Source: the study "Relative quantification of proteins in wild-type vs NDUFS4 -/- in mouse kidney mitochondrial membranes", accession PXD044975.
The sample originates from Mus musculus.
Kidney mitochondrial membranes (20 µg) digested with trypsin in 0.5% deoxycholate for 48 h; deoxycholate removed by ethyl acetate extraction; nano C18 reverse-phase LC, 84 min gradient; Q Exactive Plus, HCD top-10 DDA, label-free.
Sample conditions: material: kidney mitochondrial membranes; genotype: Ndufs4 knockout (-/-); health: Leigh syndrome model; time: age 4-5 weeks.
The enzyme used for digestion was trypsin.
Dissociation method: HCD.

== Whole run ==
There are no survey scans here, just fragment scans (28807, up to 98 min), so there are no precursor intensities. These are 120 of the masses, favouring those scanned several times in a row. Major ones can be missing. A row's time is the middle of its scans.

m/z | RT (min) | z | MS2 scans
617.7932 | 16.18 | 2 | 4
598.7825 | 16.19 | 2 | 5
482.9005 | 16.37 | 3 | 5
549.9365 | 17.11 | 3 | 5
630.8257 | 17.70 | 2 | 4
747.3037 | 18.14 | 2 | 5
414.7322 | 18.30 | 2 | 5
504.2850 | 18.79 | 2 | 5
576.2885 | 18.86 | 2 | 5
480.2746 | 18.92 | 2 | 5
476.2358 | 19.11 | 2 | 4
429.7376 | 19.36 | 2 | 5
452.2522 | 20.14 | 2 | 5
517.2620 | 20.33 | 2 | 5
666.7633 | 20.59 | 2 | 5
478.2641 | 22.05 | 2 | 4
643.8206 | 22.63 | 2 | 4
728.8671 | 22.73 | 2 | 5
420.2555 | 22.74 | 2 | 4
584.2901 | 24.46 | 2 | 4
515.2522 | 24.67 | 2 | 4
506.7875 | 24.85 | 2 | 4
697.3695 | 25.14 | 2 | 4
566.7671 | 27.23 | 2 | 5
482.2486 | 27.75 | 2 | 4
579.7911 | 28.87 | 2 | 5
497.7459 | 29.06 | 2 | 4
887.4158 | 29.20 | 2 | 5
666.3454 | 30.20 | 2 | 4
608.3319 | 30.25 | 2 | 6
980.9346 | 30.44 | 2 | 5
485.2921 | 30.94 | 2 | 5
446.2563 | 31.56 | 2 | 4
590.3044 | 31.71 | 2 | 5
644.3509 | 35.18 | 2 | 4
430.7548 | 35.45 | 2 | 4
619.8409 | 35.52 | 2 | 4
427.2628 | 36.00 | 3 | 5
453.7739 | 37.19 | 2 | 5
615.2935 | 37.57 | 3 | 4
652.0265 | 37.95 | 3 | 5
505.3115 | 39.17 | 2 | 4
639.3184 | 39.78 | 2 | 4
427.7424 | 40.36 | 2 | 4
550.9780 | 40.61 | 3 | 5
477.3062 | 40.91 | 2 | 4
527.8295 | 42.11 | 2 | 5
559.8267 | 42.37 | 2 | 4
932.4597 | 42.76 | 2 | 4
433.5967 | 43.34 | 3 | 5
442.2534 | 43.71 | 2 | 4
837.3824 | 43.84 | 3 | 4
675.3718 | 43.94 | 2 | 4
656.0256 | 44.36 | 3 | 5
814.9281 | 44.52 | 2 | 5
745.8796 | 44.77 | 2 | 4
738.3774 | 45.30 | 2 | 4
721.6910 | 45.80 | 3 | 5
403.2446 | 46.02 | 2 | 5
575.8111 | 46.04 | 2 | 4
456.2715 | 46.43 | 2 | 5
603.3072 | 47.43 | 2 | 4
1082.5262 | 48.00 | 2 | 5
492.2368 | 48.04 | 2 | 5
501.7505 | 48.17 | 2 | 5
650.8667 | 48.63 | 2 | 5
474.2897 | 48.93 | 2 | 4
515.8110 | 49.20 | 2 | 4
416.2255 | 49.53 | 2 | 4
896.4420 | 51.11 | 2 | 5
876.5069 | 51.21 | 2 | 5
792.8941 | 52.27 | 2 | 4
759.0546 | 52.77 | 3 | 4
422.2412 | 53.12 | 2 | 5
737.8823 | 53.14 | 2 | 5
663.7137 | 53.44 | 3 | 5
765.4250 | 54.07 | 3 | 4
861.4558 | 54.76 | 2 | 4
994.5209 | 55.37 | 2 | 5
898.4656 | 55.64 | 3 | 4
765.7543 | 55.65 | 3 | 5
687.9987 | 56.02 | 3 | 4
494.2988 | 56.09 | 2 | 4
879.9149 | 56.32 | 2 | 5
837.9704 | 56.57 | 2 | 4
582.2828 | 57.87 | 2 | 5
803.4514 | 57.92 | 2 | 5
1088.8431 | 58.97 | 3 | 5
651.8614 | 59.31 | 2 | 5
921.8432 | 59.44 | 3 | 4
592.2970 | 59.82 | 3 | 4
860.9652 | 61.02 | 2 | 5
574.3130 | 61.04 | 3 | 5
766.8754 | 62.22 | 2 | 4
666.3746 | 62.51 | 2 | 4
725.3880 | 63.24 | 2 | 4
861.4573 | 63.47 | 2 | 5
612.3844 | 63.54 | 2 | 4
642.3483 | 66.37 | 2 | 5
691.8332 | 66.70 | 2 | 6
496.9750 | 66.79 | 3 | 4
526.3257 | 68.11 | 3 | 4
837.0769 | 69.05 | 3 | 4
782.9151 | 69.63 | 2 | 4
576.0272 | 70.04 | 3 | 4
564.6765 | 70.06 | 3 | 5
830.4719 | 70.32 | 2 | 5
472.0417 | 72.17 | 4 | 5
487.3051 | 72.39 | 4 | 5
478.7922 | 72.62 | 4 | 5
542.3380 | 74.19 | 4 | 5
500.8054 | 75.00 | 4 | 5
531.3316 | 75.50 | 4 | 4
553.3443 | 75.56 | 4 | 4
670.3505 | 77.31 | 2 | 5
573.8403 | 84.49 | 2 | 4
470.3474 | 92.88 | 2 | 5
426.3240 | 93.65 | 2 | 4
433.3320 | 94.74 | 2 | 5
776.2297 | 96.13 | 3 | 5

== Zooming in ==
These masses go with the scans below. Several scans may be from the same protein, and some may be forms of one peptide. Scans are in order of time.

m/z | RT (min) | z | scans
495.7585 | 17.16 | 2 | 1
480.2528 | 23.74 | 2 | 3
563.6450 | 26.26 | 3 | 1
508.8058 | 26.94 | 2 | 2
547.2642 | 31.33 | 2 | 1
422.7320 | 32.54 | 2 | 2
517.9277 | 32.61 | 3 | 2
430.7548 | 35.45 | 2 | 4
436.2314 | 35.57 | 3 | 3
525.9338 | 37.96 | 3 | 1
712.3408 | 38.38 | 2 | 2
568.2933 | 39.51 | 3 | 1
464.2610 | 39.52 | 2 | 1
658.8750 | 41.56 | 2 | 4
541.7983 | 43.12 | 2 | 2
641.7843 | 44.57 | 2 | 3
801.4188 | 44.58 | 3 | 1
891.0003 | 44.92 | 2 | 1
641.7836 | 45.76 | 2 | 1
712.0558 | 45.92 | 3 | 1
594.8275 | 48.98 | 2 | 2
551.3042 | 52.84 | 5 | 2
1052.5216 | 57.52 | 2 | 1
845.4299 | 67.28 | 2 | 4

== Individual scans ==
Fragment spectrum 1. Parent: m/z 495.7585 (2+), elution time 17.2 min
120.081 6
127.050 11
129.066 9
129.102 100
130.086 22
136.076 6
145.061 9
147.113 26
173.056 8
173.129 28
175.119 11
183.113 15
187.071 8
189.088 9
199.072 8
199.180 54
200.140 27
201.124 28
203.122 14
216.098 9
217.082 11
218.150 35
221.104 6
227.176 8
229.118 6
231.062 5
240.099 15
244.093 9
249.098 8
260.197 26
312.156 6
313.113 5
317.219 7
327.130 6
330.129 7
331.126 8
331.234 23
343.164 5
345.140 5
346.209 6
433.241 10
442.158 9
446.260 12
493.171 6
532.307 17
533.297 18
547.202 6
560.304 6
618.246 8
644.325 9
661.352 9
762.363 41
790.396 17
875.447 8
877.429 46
Putative peptide: ISEQSDAKL
Probability correct: 0.98
Runners-up: none in contention
Ion assignments: 260.20 y2 | 331.23 y3 | 446.26 y4 | 533.30 y5 | 661.35 y6 | 790.40 y7 | 877.43 y8 | 201.12 b2 | 644.33 y6-NH3 | 183.11 b2-H2O | 312.16 b3-H2O | 173.13 a2 | 313.11 int(QSD-H2O) | 327.13 int(SEQ-H2O) | 331.13 int(QSD) | 345.14 int(SEQ)

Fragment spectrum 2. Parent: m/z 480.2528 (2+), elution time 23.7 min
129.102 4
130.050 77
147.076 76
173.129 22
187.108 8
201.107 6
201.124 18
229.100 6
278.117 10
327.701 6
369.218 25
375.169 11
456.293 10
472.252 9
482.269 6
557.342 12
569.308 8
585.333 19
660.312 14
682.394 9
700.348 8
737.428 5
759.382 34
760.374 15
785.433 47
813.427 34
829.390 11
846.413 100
Putative peptide: ISVREPMQ
Probability correct: 0.99
Runners-up: none in contention
Ion assignments: 147.08 y1 | 278.12 y2 | 375.17 y3 | 660.31 y5 | 759.38 y6 | 846.41 y7 | 201.12 b2 | 456.29 b4 | 585.33 b5 | 682.39 b6 | 813.43 b7 | 130.05 y1-NH3 | 829.39 y7-NH3 | 173.13 a2 | 557.34 a5 | 785.43 a7 | 187.11 int(SV) | 201.11 int(PM-CO) | 229.10 int(PM) | 472.25 int(SVRE) | 482.27 int(VREP)

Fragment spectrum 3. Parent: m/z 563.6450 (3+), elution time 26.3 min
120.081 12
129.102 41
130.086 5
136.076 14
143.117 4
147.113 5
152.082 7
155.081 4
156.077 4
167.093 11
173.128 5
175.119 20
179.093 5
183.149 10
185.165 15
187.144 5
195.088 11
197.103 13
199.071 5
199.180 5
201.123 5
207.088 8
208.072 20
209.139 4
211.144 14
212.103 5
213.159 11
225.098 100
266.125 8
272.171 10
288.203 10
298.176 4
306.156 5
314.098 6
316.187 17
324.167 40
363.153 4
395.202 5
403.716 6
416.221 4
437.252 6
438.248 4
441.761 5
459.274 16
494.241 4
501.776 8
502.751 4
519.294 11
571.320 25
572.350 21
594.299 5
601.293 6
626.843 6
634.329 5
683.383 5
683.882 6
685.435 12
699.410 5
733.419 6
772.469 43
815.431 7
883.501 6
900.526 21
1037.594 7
Putative peptide: SHVISQHQSLLGNIR
Probability correct: 0.99
Runners-up: none in contention
Ion assignments: 175.12 y1 | 288.20 y2 | 459.27 y4 | 572.35 y5 | 685.44 y6 | 772.47 y7 | 900.53 y8 | 1037.59 y9 | 519.29 y9(2+) | 626.84 y11(2+) | 683.38 y12(2+) | 225.10 b2 | 324.17 b3 | 437.25 b4 | 395.20 b7(2+) | 502.75 b9(2+) | 883.50 y8-NH3 | 441.76 y8-H2O(2+) | 207.09 b2-H2O | 306.16 b3-H2O | 634.33 b6-H2O | 494.24 b9-NH3(2+) | 197.10 a2 | 173.13 int(IS-CO) | 185.17 int(VI-CO) | 201.12 int(IS) | 213.16 int(VI) | 266.13 int(QH) | 683.88 y12(2+) M+1

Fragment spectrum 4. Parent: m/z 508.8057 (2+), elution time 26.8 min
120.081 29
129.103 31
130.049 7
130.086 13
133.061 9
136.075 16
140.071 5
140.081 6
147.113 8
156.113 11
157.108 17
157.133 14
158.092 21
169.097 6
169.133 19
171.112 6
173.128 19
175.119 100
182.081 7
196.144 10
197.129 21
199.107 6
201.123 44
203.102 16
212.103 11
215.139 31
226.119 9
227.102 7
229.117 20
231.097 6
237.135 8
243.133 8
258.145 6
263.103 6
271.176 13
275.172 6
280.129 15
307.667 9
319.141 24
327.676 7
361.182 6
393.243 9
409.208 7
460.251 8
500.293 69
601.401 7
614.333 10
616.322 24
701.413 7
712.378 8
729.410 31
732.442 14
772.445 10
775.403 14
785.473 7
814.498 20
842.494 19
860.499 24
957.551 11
Putative peptide: RQMSLLLR
Probability correct: 0.99
Runners-up: none in contention
Ion assignments: 175.12 y1 | 601.40 y5 | 732.44 y6 | 860.50 y7 | 616.32 b5 | 729.41 b6 | 842.49 b7 | 157.11 y1-H2O | 158.09 y1-NH3 | 271.18 y2-NH3 | 712.38 b6-NH3 | 701.41 a6 | 814.50 a7 | 500.29 precursor-NH3(2+)

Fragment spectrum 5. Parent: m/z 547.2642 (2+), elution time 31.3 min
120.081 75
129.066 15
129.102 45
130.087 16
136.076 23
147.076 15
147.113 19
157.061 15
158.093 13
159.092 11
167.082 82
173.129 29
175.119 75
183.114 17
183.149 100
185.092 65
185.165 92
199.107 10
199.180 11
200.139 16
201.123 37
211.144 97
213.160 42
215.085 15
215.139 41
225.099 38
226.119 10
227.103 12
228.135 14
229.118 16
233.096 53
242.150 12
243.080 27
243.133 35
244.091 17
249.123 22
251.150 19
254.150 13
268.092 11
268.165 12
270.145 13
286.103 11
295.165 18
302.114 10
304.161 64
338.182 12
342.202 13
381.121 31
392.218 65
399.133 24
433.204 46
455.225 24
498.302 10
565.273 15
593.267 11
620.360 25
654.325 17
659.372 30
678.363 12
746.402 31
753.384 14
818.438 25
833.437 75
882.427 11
Putative peptide: EMSSILEER
Probability correct: 0.99
Runners-up: none in contention
Ion assignments: 175.12 y1 | 304.16 y2 | 433.20 y3 | 659.37 y5 | 746.40 y6 | 833.44 y7 | 158.09 y1-NH3 | 243.08 b2-H2O | 233.10 a2

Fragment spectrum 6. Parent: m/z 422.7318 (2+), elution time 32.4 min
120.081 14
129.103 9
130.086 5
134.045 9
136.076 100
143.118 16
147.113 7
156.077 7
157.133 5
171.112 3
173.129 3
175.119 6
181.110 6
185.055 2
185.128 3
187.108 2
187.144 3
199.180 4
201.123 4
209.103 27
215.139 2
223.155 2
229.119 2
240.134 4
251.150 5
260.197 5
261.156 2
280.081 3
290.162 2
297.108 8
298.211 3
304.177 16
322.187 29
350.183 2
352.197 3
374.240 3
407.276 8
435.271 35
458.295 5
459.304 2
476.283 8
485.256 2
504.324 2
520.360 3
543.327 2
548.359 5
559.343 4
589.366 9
Putative peptide: HALIIYD
Probability correct: 0.90
Runners-up: none in contention
Ion assignments: 134.05 y1 | 297.11 y2 | 209.10 b2 | 322.19 b3 | 435.27 b4 | 548.36 b5 | 304.18 b3-H2O | 181.11 a2 | 407.28 a4 | 520.36 a5 | 157.13 int(AL-CO) | 185.13 int(AL) | 298.21 int(ALI) | 136.08 Y immonium

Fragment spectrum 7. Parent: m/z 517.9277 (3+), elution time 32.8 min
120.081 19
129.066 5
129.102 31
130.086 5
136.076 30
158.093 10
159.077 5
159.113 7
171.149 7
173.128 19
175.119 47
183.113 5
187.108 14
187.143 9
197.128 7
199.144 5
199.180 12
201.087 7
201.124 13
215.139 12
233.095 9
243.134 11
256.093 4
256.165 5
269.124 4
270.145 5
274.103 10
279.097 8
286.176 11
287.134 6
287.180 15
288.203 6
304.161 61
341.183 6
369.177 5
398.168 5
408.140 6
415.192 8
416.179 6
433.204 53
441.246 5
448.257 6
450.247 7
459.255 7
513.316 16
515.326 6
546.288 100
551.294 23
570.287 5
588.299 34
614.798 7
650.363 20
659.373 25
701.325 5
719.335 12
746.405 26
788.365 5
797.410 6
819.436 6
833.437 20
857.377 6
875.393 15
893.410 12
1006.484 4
Compared with scan 5, this peptide measures about 458.25 Da heavier. The peaks in common include scan 5's y1, y2, y3, y5, y6 and y7.
Putative peptide: KTGTAEMSSILEER
Probability correct: 0.99
Runners-up: none in contention
Ion assignments: 175.12 y1 | 304.16 y2 | 433.20 y3 | 546.29 y4 | 659.37 y5 | 746.41 y6 | 833.44 y7 | 459.26 b5 | 588.30 b6 | 719.34 b7 | 893.41 b9 | 1006.48 b10 | 158.09 y1-NH3 | 287.13 y2-NH3 | 415.19 y3-H2O | 416.18 y3-NH3 | 270.15 b3-NH3 | 441.25 b5-H2O | 570.29 b6-H2O | 701.33 b7-H2O | 788.37 b8-H2O | 875.39 b9-H2O | 159.08 int(TG) | 173.13 int(SI-CO) | 183.11 int(SI-H2O) | 201.09 int(AE) | 201.12 int(SI) | 215.14 int(LE-CO) | 243.13 int(LE)

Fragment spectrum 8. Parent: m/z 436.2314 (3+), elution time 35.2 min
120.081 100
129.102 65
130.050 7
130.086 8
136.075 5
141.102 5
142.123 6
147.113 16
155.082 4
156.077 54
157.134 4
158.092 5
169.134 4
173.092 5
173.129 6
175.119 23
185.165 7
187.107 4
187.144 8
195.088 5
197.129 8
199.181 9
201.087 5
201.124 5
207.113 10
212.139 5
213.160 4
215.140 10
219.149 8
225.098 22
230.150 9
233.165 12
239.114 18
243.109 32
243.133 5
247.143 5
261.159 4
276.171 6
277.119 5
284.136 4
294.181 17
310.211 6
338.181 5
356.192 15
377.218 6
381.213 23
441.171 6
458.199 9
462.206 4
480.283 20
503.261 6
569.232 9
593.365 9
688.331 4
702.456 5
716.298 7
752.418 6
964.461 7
Putative peptide: ITKFENAFLSH
Probability correct: 0.99
Runners-up: none in contention
Ion assignments: 156.08 y1 | 243.11 y2 | 356.19 y3 | 503.26 y4 | 964.46 y8 | 215.14 b2 | 225.10 y2-H2O | 338.18 y3-H2O | 243.13 y4-H2O(2+) | 197.13 b2-H2O | 187.14 a2 | 377.22 int(TKF) | 120.08 F immonium

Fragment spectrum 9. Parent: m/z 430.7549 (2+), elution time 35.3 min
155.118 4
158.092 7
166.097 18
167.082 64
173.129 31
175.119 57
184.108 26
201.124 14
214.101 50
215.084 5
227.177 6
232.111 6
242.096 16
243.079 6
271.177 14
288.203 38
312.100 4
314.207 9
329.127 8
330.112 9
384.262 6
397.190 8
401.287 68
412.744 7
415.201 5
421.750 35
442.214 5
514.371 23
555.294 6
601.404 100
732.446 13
Against scan 4, this peptide measures about 156.10 Da lighter. Recurring here: scan 4's y1, y5 and y6.
Putative peptide: QMSLLLR
Probability correct: 0.99
Runners-up: none in contention
Ion assignments: 175.12 y1 | 288.20 y2 | 401.29 y3 | 514.37 y4 | 601.40 y5 | 732.45 y6 | 158.09 y1-NH3 | 271.18 y2-NH3 | 384.26 y3-NH3 | 242.10 b2-H2O | 243.08 b2-NH3 | 329.13 b3-H2O | 330.11 b3-NH3 | 442.21 b4-H2O | 555.29 b5-H2O | 232.11 a2 | 421.75 precursor-H2O(2+) | 173.13 int(SL-CO) | 201.12 int(SL) | 227.18 int(LL) | 314.21 int(SLL)

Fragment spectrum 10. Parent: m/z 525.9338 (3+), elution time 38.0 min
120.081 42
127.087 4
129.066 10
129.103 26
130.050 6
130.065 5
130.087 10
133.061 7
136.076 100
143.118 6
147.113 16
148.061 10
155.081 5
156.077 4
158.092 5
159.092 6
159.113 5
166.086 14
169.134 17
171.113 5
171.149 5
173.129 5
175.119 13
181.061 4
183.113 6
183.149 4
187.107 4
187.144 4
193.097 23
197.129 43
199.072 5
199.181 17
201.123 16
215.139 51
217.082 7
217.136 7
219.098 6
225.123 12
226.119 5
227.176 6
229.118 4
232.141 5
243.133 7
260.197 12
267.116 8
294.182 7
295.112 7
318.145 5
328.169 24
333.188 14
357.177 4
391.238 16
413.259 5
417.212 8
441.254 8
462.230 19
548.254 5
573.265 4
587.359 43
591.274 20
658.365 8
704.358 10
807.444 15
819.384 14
Putative peptide: ILGADTSVDLEETGR
Probability correct: 0.99
Runners-up: none in contention
Ion assignments: 175.12 y1 | 232.14 y2 | 333.19 y3 | 462.23 y4 | 591.27 y5 | 704.36 y6 | 819.38 y7 | 227.18 b2 | 158.09 y1-NH3 | 573.27 y5-H2O | 199.18 a2

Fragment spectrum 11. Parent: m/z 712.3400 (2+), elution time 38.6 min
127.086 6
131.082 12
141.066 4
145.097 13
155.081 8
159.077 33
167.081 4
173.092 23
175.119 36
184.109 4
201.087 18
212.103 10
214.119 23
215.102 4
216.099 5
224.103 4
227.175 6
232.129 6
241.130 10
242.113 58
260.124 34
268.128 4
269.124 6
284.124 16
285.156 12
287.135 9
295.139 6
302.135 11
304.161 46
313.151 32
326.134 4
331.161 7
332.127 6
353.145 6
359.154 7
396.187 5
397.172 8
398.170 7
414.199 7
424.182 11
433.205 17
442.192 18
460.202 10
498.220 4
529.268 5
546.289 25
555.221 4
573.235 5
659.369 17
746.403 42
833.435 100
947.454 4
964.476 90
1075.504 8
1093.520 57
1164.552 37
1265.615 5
Against scan 7, the neutral mass is about 128.10 Da lighter. The peaks in common include that scan's y1, y2, y3, y4, y5, y6 and y7. Shifted by that mass: that scan's b5 to 331.16 (b4 here), b6 to 460.20 (b5 here).
Putative peptide: TGTAEMSSILEER
Probability correct: 0.99
Runners-up: none in contention
Ion assignments: 175.12 y1 | 304.16 y2 | 433.21 y3 | 546.29 y4 | 659.37 y5 | 746.40 y6 | 833.44 y7 | 964.48 y8 | 1093.52 y9 | 1164.55 y10 | 1265.62 y11 | 159.08 b2 | 260.12 b3 | 331.16 b4 | 460.20 b5 | 287.14 y2-NH3 | 947.45 y8-NH3 | 1075.50 y9-H2O | 141.07 b2-H2O | 242.11 b3-H2O | 313.15 b4-H2O | 442.19 b5-H2O | 573.24 b6-H2O | 131.08 a2 | 232.13 a3 | 145.10 int(TA-CO) | 155.08 int(TA-H2O) | 173.09 int(TA) | 201.09 int(AE) | 227.18 int(IL) | 284.12 int(TAE-H2O) | 302.14 int(TAE) | 332.13 int(AEM) | 359.15 int(GTAE)

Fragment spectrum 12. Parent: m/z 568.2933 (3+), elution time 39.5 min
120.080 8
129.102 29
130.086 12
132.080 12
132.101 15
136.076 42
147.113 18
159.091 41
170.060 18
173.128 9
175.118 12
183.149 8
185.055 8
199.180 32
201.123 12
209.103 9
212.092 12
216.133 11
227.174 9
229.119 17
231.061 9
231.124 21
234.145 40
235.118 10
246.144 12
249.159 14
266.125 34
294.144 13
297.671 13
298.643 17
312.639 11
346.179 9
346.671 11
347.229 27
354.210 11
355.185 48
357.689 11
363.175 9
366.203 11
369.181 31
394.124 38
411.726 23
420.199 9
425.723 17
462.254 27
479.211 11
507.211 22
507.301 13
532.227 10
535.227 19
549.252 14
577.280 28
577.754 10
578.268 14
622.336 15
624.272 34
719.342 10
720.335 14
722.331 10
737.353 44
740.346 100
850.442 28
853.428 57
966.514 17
Putative peptide: DN(+0.98)GKHALIIYDDLSK
Probability correct: 0.98
Runners-up: none in contention
Ion assignments: 147.11 y1 | 234.15 y2 | 347.23 y3 | 462.25 y4 | 577.28 y5 | 740.35 y6 | 853.43 y7 | 966.51 y8 | 231.06 b2 | 624.27 b6 | 312.64 b6(2+) | 737.35 b7 | 369.18 b7(2+) | 850.44 b8 | 425.72 b8(2+) | 129.10 y1-H2O | 130.09 y1-NH3 | 216.13 y2-H2O | 722.33 y6-H2O | 535.23 b5-H2O | 719.34 b7-H2O | 720.34 b7-NH3 | 173.13 int(LS-CO) | 199.18 int(LI-CO) | 201.12 int(LS) | 209.10 int(HA) | 227.17 int(LI) | 229.12 int(DL) | 394.12 int(YDD) | 507.21 int(IYDD) | 136.08 Y immonium

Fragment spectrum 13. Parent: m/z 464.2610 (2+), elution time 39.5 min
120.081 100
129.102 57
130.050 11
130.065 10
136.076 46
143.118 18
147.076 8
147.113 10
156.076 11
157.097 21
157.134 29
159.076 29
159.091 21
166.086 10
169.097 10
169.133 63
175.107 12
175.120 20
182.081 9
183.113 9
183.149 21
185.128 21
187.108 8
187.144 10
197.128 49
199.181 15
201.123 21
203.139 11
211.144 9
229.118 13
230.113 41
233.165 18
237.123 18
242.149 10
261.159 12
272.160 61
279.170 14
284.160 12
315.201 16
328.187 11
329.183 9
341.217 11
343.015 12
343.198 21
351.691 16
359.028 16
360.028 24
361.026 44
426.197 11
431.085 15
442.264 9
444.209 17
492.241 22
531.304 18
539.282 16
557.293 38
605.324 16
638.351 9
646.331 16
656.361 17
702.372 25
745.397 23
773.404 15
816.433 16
Putative peptide: TGAIVDVPVG
Probability correct: 0.99
Runners-up: none in contention
Ion assignments: 175.11 y2 | 272.16 y3 | 159.08 b2 | 230.11 b3 | 343.20 b4 | 442.26 b5 | 557.29 b6 | 656.36 b7 | 157.10 y2-H2O | 539.28 b6-H2O | 638.35 b7-H2O | 315.20 a4

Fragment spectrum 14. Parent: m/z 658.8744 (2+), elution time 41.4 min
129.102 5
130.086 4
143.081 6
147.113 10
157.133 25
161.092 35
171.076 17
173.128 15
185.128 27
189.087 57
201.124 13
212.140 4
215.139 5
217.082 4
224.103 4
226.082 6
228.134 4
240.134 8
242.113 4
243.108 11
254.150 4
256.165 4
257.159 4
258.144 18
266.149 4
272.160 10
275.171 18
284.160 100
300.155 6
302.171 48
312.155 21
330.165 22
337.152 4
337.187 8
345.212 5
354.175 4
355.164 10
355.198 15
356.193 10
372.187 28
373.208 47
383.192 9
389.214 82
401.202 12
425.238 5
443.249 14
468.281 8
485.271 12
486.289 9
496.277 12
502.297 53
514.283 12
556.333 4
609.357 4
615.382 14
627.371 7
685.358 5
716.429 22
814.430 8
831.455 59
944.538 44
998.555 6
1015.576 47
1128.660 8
Putative peptide: TSIAIDTIINQK
Probability correct: 0.99
Runners-up: none in contention
Ion assignments: 147.11 y1 | 275.17 y2 | 389.21 y3 | 502.30 y4 | 615.38 y5 | 716.43 y6 | 831.46 y7 | 944.54 y8 | 1015.58 y9 | 1128.66 y10 | 189.09 b2 | 302.17 b3 | 373.21 b4 | 486.29 b5 | 129.10 y1-H2O | 130.09 y1-NH3 | 257.16 y2-H2O | 258.14 y2-NH3 | 372.19 y3-NH3 | 485.27 y4-NH3 | 814.43 y7-NH3 | 998.56 y9-NH3 | 171.08 b2-H2O | 284.16 b3-H2O | 355.20 b4-H2O | 468.28 b5-H2O | 161.09 a2 | 345.21 a4 | 157.13 int(IA-CO) | 173.13 int(SI-CO) | 185.13 int(IA) | 201.12 int(SI) | 215.14 int(TI) | 217.08 int(DT) | 228.13 int(IN) | 243.11 int(NQ) | 254.15 int(SIA-H2O) | 272.16 int(SIA) | 300.16 int(AID) | 312.16 int(IDT-H2O) | 330.17 int(IDT) | 356.19 int(INQ) | 401.20 int(AIDT) | 443.25 int(IDTI)

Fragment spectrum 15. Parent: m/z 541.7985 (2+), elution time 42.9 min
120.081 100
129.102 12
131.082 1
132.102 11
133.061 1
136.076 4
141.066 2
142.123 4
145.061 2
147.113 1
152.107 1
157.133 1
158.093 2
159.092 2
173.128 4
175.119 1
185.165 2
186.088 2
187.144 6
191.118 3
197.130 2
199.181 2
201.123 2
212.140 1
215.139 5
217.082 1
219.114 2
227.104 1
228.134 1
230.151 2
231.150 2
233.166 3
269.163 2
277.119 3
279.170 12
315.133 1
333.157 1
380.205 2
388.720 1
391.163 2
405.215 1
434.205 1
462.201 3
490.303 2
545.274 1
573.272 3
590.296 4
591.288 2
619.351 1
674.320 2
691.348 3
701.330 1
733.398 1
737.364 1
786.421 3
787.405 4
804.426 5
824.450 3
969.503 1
Relative to scan 8, this peptide measures about 224.09 Da lighter. The peaks in common include that scan's b2. Moved by the same mass: scan 8's y3 to 132.10 (y1 here), y4 to 279.17 (y2 here).
Putative peptide: ITKFENAFL
Probability correct: 0.99
Runners-up: none in contention
Ion assignments: 132.10 y1 | 279.17 y2 | 969.50 y8 | 215.14 b2 | 490.30 b4 | 619.35 b5 | 804.43 b7 | 197.13 b2-H2O | 786.42 b7-H2O | 787.41 b7-NH3 | 187.14 a2 | 158.09 int(NA-CO) | 186.09 int(NA) | 191.12 int(AF-CO) | 212.14 int(TK-H2O) | 219.11 int(AF) | 230.15 int(TK) | 277.12 int(FE) | 315.13 int(ENA) | 333.16 int(NAF) | 391.16 int(FEN) | 405.22 int(KFE) | 462.20 int(FENA) | 120.08 F immonium

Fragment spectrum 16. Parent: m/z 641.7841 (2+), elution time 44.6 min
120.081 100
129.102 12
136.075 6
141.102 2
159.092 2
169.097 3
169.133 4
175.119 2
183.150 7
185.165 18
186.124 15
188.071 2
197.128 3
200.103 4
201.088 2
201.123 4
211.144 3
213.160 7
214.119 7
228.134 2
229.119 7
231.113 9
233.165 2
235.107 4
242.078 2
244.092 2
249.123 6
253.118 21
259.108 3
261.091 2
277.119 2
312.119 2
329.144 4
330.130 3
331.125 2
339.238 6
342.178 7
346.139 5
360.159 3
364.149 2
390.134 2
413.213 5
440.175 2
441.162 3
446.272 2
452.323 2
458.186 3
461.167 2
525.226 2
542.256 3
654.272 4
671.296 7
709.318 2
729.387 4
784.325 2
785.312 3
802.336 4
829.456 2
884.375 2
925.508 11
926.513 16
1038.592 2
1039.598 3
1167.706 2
Putative peptide: NVQAEEMVEFS
Probability correct: 0.99
Runners-up: none in contention
Ion assignments: 253.12 y2 | 214.12 b2 | 342.18 b3 | 413.21 b4 | 542.26 b5 | 671.30 b6 | 802.34 b7 | 235.11 y2-H2O | 364.15 y3-H2O | 525.23 b5-NH3 | 654.27 b6-NH3 | 784.33 b7-H2O | 785.31 b7-NH3 | 884.38 b8-NH3 | 186.12 a2 | 200.10 int(QA) | 201.09 int(AE) | 201.12 int(VE-CO) | 228.13 int(VQ) | 229.12 int(VE) | 249.12 int(EF-CO) | 259.11 int(EF-H2O) | 261.09 int(EM) | 277.12 int(EF) | 312.12 int(AEE-H2O) | 329.14 int(QAE) | 330.13 int(AEE) | 360.16 int(EMV) | 390.13 int(EEM) | 458.19 int(QAEE) | 461.17 int(AEEM) | 120.08 F immonium

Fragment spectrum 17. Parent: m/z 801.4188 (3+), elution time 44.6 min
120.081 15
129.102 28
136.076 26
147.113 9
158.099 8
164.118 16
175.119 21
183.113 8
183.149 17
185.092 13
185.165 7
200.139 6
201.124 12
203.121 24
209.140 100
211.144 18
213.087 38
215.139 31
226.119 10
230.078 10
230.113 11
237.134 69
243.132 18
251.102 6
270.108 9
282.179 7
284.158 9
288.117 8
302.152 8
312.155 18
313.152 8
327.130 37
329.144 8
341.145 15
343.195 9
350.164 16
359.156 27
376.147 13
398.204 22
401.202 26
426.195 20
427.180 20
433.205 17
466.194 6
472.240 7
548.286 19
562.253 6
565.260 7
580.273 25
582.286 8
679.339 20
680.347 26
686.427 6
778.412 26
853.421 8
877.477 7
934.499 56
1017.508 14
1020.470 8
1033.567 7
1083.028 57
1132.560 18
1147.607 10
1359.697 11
Putative peptide: GLKGMSLNLEPDNVGVVVFGNDK
Probability correct: 0.90
Runners-up: none in contention
Ion assignments: 147.11 y1 | 433.21 y4 | 580.27 y5 | 679.34 y6 | 778.41 y7 | 877.48 y8 | 934.50 y9 | 1033.57 y10 | 1147.61 y11 | 1359.70 y13 | 680.35 y13(2+) | 129.10 y1-H2O | 359.16 y3-NH3 | 282.18 b3-NH3 | 327.13 int(PDN) | 329.14 int(DNV) | 426.20 int(PDNV) | 582.29 int(PDNVGV) | 120.08 F immonium

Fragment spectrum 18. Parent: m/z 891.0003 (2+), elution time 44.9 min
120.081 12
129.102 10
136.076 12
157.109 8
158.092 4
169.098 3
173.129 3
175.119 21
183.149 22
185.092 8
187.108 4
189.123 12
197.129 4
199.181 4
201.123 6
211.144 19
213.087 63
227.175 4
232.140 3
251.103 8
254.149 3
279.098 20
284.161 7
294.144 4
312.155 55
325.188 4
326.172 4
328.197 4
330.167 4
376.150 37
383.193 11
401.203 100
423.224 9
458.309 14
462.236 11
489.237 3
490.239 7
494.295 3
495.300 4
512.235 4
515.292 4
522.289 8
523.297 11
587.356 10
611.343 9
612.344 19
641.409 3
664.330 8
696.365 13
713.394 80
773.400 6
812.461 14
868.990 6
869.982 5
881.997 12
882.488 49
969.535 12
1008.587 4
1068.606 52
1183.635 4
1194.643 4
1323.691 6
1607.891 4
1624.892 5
Putative peptide: RTGAIVDVPVGEELLGR
Probability correct: 0.99
Runners-up: none in contention
Ion assignments: 175.12 y1 | 232.14 y2 | 458.31 y4 | 587.36 y5 | 969.54 y9 | 1068.61 y10 | 1183.64 y11 | 1624.89 y16 | 713.39 b7 | 812.46 b8 | 1008.59 b10 | 1194.64 b12 | 1323.69 b13 | 157.11 y1-H2O | 158.09 y1-NH3 | 328.20 y3-NH3 | 696.37 b7-NH3 | 882.00 precursor-H2O(2+) | 882.49 precursor-NH3(2+) | 254.15 int(PVG) | 312.16 int(DVP) | 383.19 int(PVGE) | 512.24 int(PVGEE)

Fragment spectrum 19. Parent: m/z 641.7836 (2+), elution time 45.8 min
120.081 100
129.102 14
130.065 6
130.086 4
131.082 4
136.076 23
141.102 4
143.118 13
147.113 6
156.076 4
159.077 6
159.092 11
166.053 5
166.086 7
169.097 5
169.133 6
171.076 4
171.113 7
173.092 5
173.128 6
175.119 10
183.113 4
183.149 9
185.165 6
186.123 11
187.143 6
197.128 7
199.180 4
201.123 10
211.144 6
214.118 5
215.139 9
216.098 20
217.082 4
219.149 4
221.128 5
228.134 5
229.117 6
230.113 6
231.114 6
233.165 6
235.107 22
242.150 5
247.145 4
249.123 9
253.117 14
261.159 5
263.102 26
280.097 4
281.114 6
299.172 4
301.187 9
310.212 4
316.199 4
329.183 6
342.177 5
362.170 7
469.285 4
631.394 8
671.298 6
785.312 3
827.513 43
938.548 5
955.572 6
Same precursor as scan 16. Recurring here: scan 16's b2, b3, b6 and y2.
Putative peptide: NVQAEEMVEFS
Probability correct: 0.55
Runners-up: none in contention
Ion assignments: 253.12 y2 | 214.12 b2 | 342.18 b3 | 671.30 b6 | 235.11 y2-H2O | 785.31 b7-NH3 | 186.12 a2 | 299.17 int(VQA) | 120.08 F immonium

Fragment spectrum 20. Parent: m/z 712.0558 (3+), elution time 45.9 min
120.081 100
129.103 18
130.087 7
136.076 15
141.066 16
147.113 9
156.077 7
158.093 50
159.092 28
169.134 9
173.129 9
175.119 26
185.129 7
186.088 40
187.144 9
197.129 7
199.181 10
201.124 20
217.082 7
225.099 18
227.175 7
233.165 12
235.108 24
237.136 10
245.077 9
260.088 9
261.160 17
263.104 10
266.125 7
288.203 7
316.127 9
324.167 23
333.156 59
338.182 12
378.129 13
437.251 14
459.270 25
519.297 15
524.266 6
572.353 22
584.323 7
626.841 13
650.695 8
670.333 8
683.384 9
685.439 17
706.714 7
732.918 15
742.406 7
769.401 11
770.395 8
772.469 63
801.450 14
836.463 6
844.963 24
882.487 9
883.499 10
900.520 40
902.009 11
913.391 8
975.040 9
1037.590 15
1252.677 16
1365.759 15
Relative to scan 3, this peptide measures about 445.23 Da heavier. Recurring here: that scan's y5, y6, y7, y8, y9, y9(2+), y11(2+) and y12(2+). Shifted by that mass: scan 3's b2 to 670.33 (b6 here), b3 to 769.40 (b7 here), b4 to 882.49 (b8 here).
Putative peptide: NAFLSHVISQHQSLLGNIR
Probability correct: 0.99
Runners-up: none in contention
Ion assignments: 175.12 y1 | 288.20 y2 | 459.27 y4 | 572.35 y5 | 685.44 y6 | 772.47 y7 | 900.52 y8 | 1037.59 y9 | 519.30 y9(2+) | 1252.68 y11 | 626.84 y11(2+) | 1365.76 y12 | 683.38 y12(2+) | 732.92 y13(2+) | 801.45 y14(2+) | 844.96 y15(2+) | 975.04 y17(2+) | 186.09 b2 | 333.16 b3 | 670.33 b6 | 769.40 b7 | 882.49 b8 | 883.50 y8-NH3 | 316.13 b3-NH3 | 158.09 a2 | 173.13 int(LS-CO) | 199.18 int(LL-CO) | 201.12 int(LS) | 225.10 int(SH) | 227.18 int(LL) | 233.17 int(FL-CO) | 237.14 int(HV) | 261.16 int(FL) | 266.13 int(QH) | 324.17 int(SHV) | 338.18 int(LSH) | 437.25 int(LSHV) | 120.08 F immonium

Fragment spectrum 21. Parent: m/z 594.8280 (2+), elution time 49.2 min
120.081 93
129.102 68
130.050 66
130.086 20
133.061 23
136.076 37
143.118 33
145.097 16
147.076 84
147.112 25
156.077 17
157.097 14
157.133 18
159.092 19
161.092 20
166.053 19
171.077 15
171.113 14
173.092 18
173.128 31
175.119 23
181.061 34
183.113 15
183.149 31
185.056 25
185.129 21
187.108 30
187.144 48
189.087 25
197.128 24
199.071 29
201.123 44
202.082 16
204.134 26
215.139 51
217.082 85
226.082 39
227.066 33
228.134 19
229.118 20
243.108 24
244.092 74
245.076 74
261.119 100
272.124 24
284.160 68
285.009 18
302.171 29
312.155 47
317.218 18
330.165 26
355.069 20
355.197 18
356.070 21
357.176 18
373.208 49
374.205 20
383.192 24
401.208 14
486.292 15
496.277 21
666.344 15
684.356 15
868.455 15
Against scan 14, the neutral mass is about 128.09 Da lighter. Recurring here: that scan's b2, b3, b4 and b5. Moved by the same mass: scan 14's y2 to 147.08 (y1 here), y3 to 261.12 (y2 here), y4 to 374.21 (y3 here).
Putative peptide: TSIAIDTIINQ
Probability correct: 0.99
Runners-up: none in contention
Ion assignments: 147.08 y1 | 261.12 y2 | 374.21 y3 | 189.09 b2 | 302.17 b3 | 373.21 b4 | 486.29 b5 | 130.05 y1-NH3 | 243.11 y2-H2O | 244.09 y2-NH3 | 357.18 y3-NH3 | 171.08 b2-H2O | 284.16 b3-H2O | 355.20 b4-H2O | 684.36 b7-H2O | 161.09 a2 | 312.16 int(IDT-H2O) | 330.17 int(IDT)

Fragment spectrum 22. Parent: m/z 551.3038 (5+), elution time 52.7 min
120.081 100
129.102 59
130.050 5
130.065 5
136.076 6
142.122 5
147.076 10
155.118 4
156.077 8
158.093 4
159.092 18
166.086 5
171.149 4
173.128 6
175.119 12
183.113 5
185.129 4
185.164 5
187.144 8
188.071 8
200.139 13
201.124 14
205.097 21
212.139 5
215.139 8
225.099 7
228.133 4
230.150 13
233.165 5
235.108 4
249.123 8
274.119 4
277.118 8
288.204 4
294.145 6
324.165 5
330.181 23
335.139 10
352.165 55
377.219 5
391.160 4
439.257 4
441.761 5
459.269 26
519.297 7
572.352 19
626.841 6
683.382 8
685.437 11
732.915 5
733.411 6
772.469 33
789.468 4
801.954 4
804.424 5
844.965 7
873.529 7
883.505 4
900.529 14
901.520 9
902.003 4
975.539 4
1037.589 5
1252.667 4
Compared with scan 20, the neutral mass is about 618.34 Da heavier. Recurring here: that scan's y8, y9, y9(2+), y11, y11(2+), y12(2+), y13(2+) and y15(2+). Shifted by that mass: that scan's b2 to 804.42 (b7 here).
Putative peptide: ITKFENAFLSHVISQHQSLLGNIR
Probability correct: 0.99
Runners-up: none in contention
Ion assignments: 175.12 y1 | 288.20 y2 | 459.27 y4 | 572.35 y5 | 685.44 y6 | 772.47 y7 | 900.53 y8 | 1037.59 y9 | 519.30 y9(2+) | 1252.67 y11 | 626.84 y11(2+) | 683.38 y12(2+) | 732.92 y13(2+) | 844.97 y15(2+) | 215.14 b2 | 804.42 b7 | 158.09 y1-NH3 | 883.51 y8-NH3 | 441.76 y8-H2O(2+) | 187.14 a2 | 173.13 int(LS-CO) | 183.11 int(LS-H2O) | 200.14 int(NI-CO) | 201.12 int(LS) | 212.14 int(TK-H2O) | 225.10 int(SH) | 228.13 int(NI) | 230.15 int(TK) | 249.12 int(FE-CO) | 277.12 int(FE) | 324.17 int(SHV) | 377.22 int(TKF) | 391.16 int(FEN) | 120.08 F immonium | 733.41 y13(2+) M+1

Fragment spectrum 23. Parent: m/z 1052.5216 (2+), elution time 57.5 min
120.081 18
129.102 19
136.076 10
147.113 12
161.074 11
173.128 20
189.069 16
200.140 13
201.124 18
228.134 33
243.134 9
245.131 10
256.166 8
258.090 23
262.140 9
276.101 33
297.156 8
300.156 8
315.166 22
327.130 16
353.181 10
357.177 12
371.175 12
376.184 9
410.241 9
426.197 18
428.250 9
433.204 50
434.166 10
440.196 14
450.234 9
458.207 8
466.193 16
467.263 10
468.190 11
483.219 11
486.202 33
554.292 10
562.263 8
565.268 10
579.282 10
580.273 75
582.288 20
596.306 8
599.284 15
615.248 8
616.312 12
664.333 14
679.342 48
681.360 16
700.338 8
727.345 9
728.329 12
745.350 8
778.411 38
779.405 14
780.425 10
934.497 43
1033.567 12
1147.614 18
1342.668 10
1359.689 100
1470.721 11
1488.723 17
Compared with scan 17, this peptide measures about 298.21 Da lighter. Recurring here: scan 17's y4, y5, y6, y7, y9, y10, y11 and y13.
Putative peptide: GMSLNLEPDNVGVVVFGNDK
Probability correct: 0.99
Runners-up: none in contention
Ion assignments: 147.11 y1 | 262.14 y2 | 376.18 y3 | 433.20 y4 | 580.27 y5 | 679.34 y6 | 778.41 y7 | 934.50 y9 | 1033.57 y10 | 1147.61 y11 | 1359.69 y13 | 1488.72 y14 | 189.07 b2 | 276.10 b3 | 616.31 b6 | 745.35 b7 | 129.10 y1-H2O | 562.26 y5-H2O | 1342.67 y13-NH3 | 1470.72 y14-H2O | 258.09 b3-H2O | 371.18 b4-H2O | 486.20 b5-NH3 | 599.28 b6-NH3 | 727.35 b7-H2O | 728.33 b7-NH3 | 161.07 a2 | 173.13 int(SL-CO) | 200.14 int(LN-CO) | 201.12 int(SL) | 228.13 int(LN) | 243.13 int(LE) | 256.17 int(VGV) | 297.16 int(SLN-H2O) | 315.17 int(SLN) | 327.13 int(PDN) | 357.18 int(NLE) | 426.20 int(PDNV) | 428.25 int(SLNL) | 434.17 int(FGND) | 483.22 int(PDNVG) | 582.29 int(PDNVGV) | 120.08 F immonium

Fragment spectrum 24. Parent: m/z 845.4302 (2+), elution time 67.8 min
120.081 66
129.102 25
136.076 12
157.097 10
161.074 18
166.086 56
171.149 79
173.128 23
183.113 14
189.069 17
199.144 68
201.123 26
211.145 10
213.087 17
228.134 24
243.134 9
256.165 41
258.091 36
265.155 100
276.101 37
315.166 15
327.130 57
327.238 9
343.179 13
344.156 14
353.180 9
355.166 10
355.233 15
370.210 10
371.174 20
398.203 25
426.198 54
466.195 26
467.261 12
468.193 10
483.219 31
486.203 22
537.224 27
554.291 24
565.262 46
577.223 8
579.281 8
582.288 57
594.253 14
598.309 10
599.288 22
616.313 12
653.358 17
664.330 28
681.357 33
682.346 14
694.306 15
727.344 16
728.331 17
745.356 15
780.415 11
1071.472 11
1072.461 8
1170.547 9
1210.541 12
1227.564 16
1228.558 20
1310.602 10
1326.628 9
Relative to scan 23, this peptide measures about 414.18 Da lighter. Shared peaks include that scan's b2, b3, b6 and b7. Shifted by that mass: scan 23's y5 to 166.09 (y1 here), y6 to 265.16 (y2 here).
Putative peptide: GMSLNLEPDNVGVVVF
Probability correct: 0.99
Runners-up: none in contention
Ion assignments: 166.09 y1 | 265.16 y2 | 189.07 b2 | 276.10 b3 | 616.31 b6 | 745.36 b7 | 1071.47 b10 | 1170.55 b11 | 1227.56 b12 | 1326.63 b13 | 258.09 b3-H2O | 371.17 b4-H2O | 486.20 b5-NH3 | 599.29 b6-NH3 | 727.34 b7-H2O | 728.33 b7-NH3 | 1210.54 b12-NH3 | 161.07 a2 | 256.17 int(VGV) | 315.17 int(SLN) | 327.13 int(PDN) | 355.23 int(VGVV) | 370.21 int(NVGV) | 426.20 int(PDNV) | 483.22 int(PDNVG) | 582.29 int(PDNVGV) | 120.08 F immonium | 1228.56 b12 M+1

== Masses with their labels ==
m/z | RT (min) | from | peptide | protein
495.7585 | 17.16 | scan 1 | ISEQSDAKL | Atp5f1a
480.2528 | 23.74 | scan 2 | ISVREPMQ | Atp5f1a
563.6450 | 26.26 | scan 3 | SHVISQHQSLLGNIR | Atp5f1a
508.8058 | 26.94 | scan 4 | RQMSLLLR | Atp5f1a
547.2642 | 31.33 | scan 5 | EMSSILEER | Atp5f1a
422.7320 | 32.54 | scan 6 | HALIIYD | Atp5f1a
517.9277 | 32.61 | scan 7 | KTGTAEMSSILEER | Atp5f1a
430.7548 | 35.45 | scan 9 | QMSLLLR | Atp5f1a
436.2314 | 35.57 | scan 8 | ITKFENAFLSH | Atp5f1a
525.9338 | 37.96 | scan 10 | ILGADTSVDLEETGR | Atp5f1a
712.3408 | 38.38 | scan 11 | TGTAEMSSILEER | Atp5f1a
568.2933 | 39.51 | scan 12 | DN(+0.98)GKHALIIYDDLSK | Atp5f1a
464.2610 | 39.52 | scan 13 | TGAIVDVPVG | Atp5f1a
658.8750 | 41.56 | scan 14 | TSIAIDTIINQK | Atp5f1a
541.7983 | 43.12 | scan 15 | ITKFENAFL | Atp5f1a
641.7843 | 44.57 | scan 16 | NVQAEEMVEFS | Atp5f1a
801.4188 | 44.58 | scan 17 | GLKGMSLNLEPDNVGVVVFGNDK | Atp5f1a
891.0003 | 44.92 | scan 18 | RTGAIVDVPVGEELLGR | Atp5f1a
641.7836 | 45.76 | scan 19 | NVQAEEMVEFS (uncertain) | Atp5f1a, if the peptide is right
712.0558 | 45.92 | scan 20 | NAFLSHVISQHQSLLGNIR | Atp5f1a
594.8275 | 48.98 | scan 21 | TSIAIDTIINQ | Atp5f1a
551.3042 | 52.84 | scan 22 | ITKFENAFLSHVISQHQSLLGNIR | Atp5f1a
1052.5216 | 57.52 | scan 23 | GMSLNLEPDNVGVVVFGNDK | Atp5f1a
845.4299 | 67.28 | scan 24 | GMSLNLEPDNVGVVVF | Atp5f1a

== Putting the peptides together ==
- Scans 1, 2, 3, 4, 5, 6, 7, 8, 9, 10, 11, 12, 13, 14, 15, 16, 17, 18, 20, 21, 22, 23 and 24: 23 peptides of ATP synthase F(1) complex subunit alpha, mitochondrial (Atp5f1a, Q03265). These scans cover residues 45-73, 89-99, 101-123, 133-149, 183-190, 219-230, 302-316, 322-329, 504-527 and 532-540 of its 553 residues. Scan 19 may belong here too.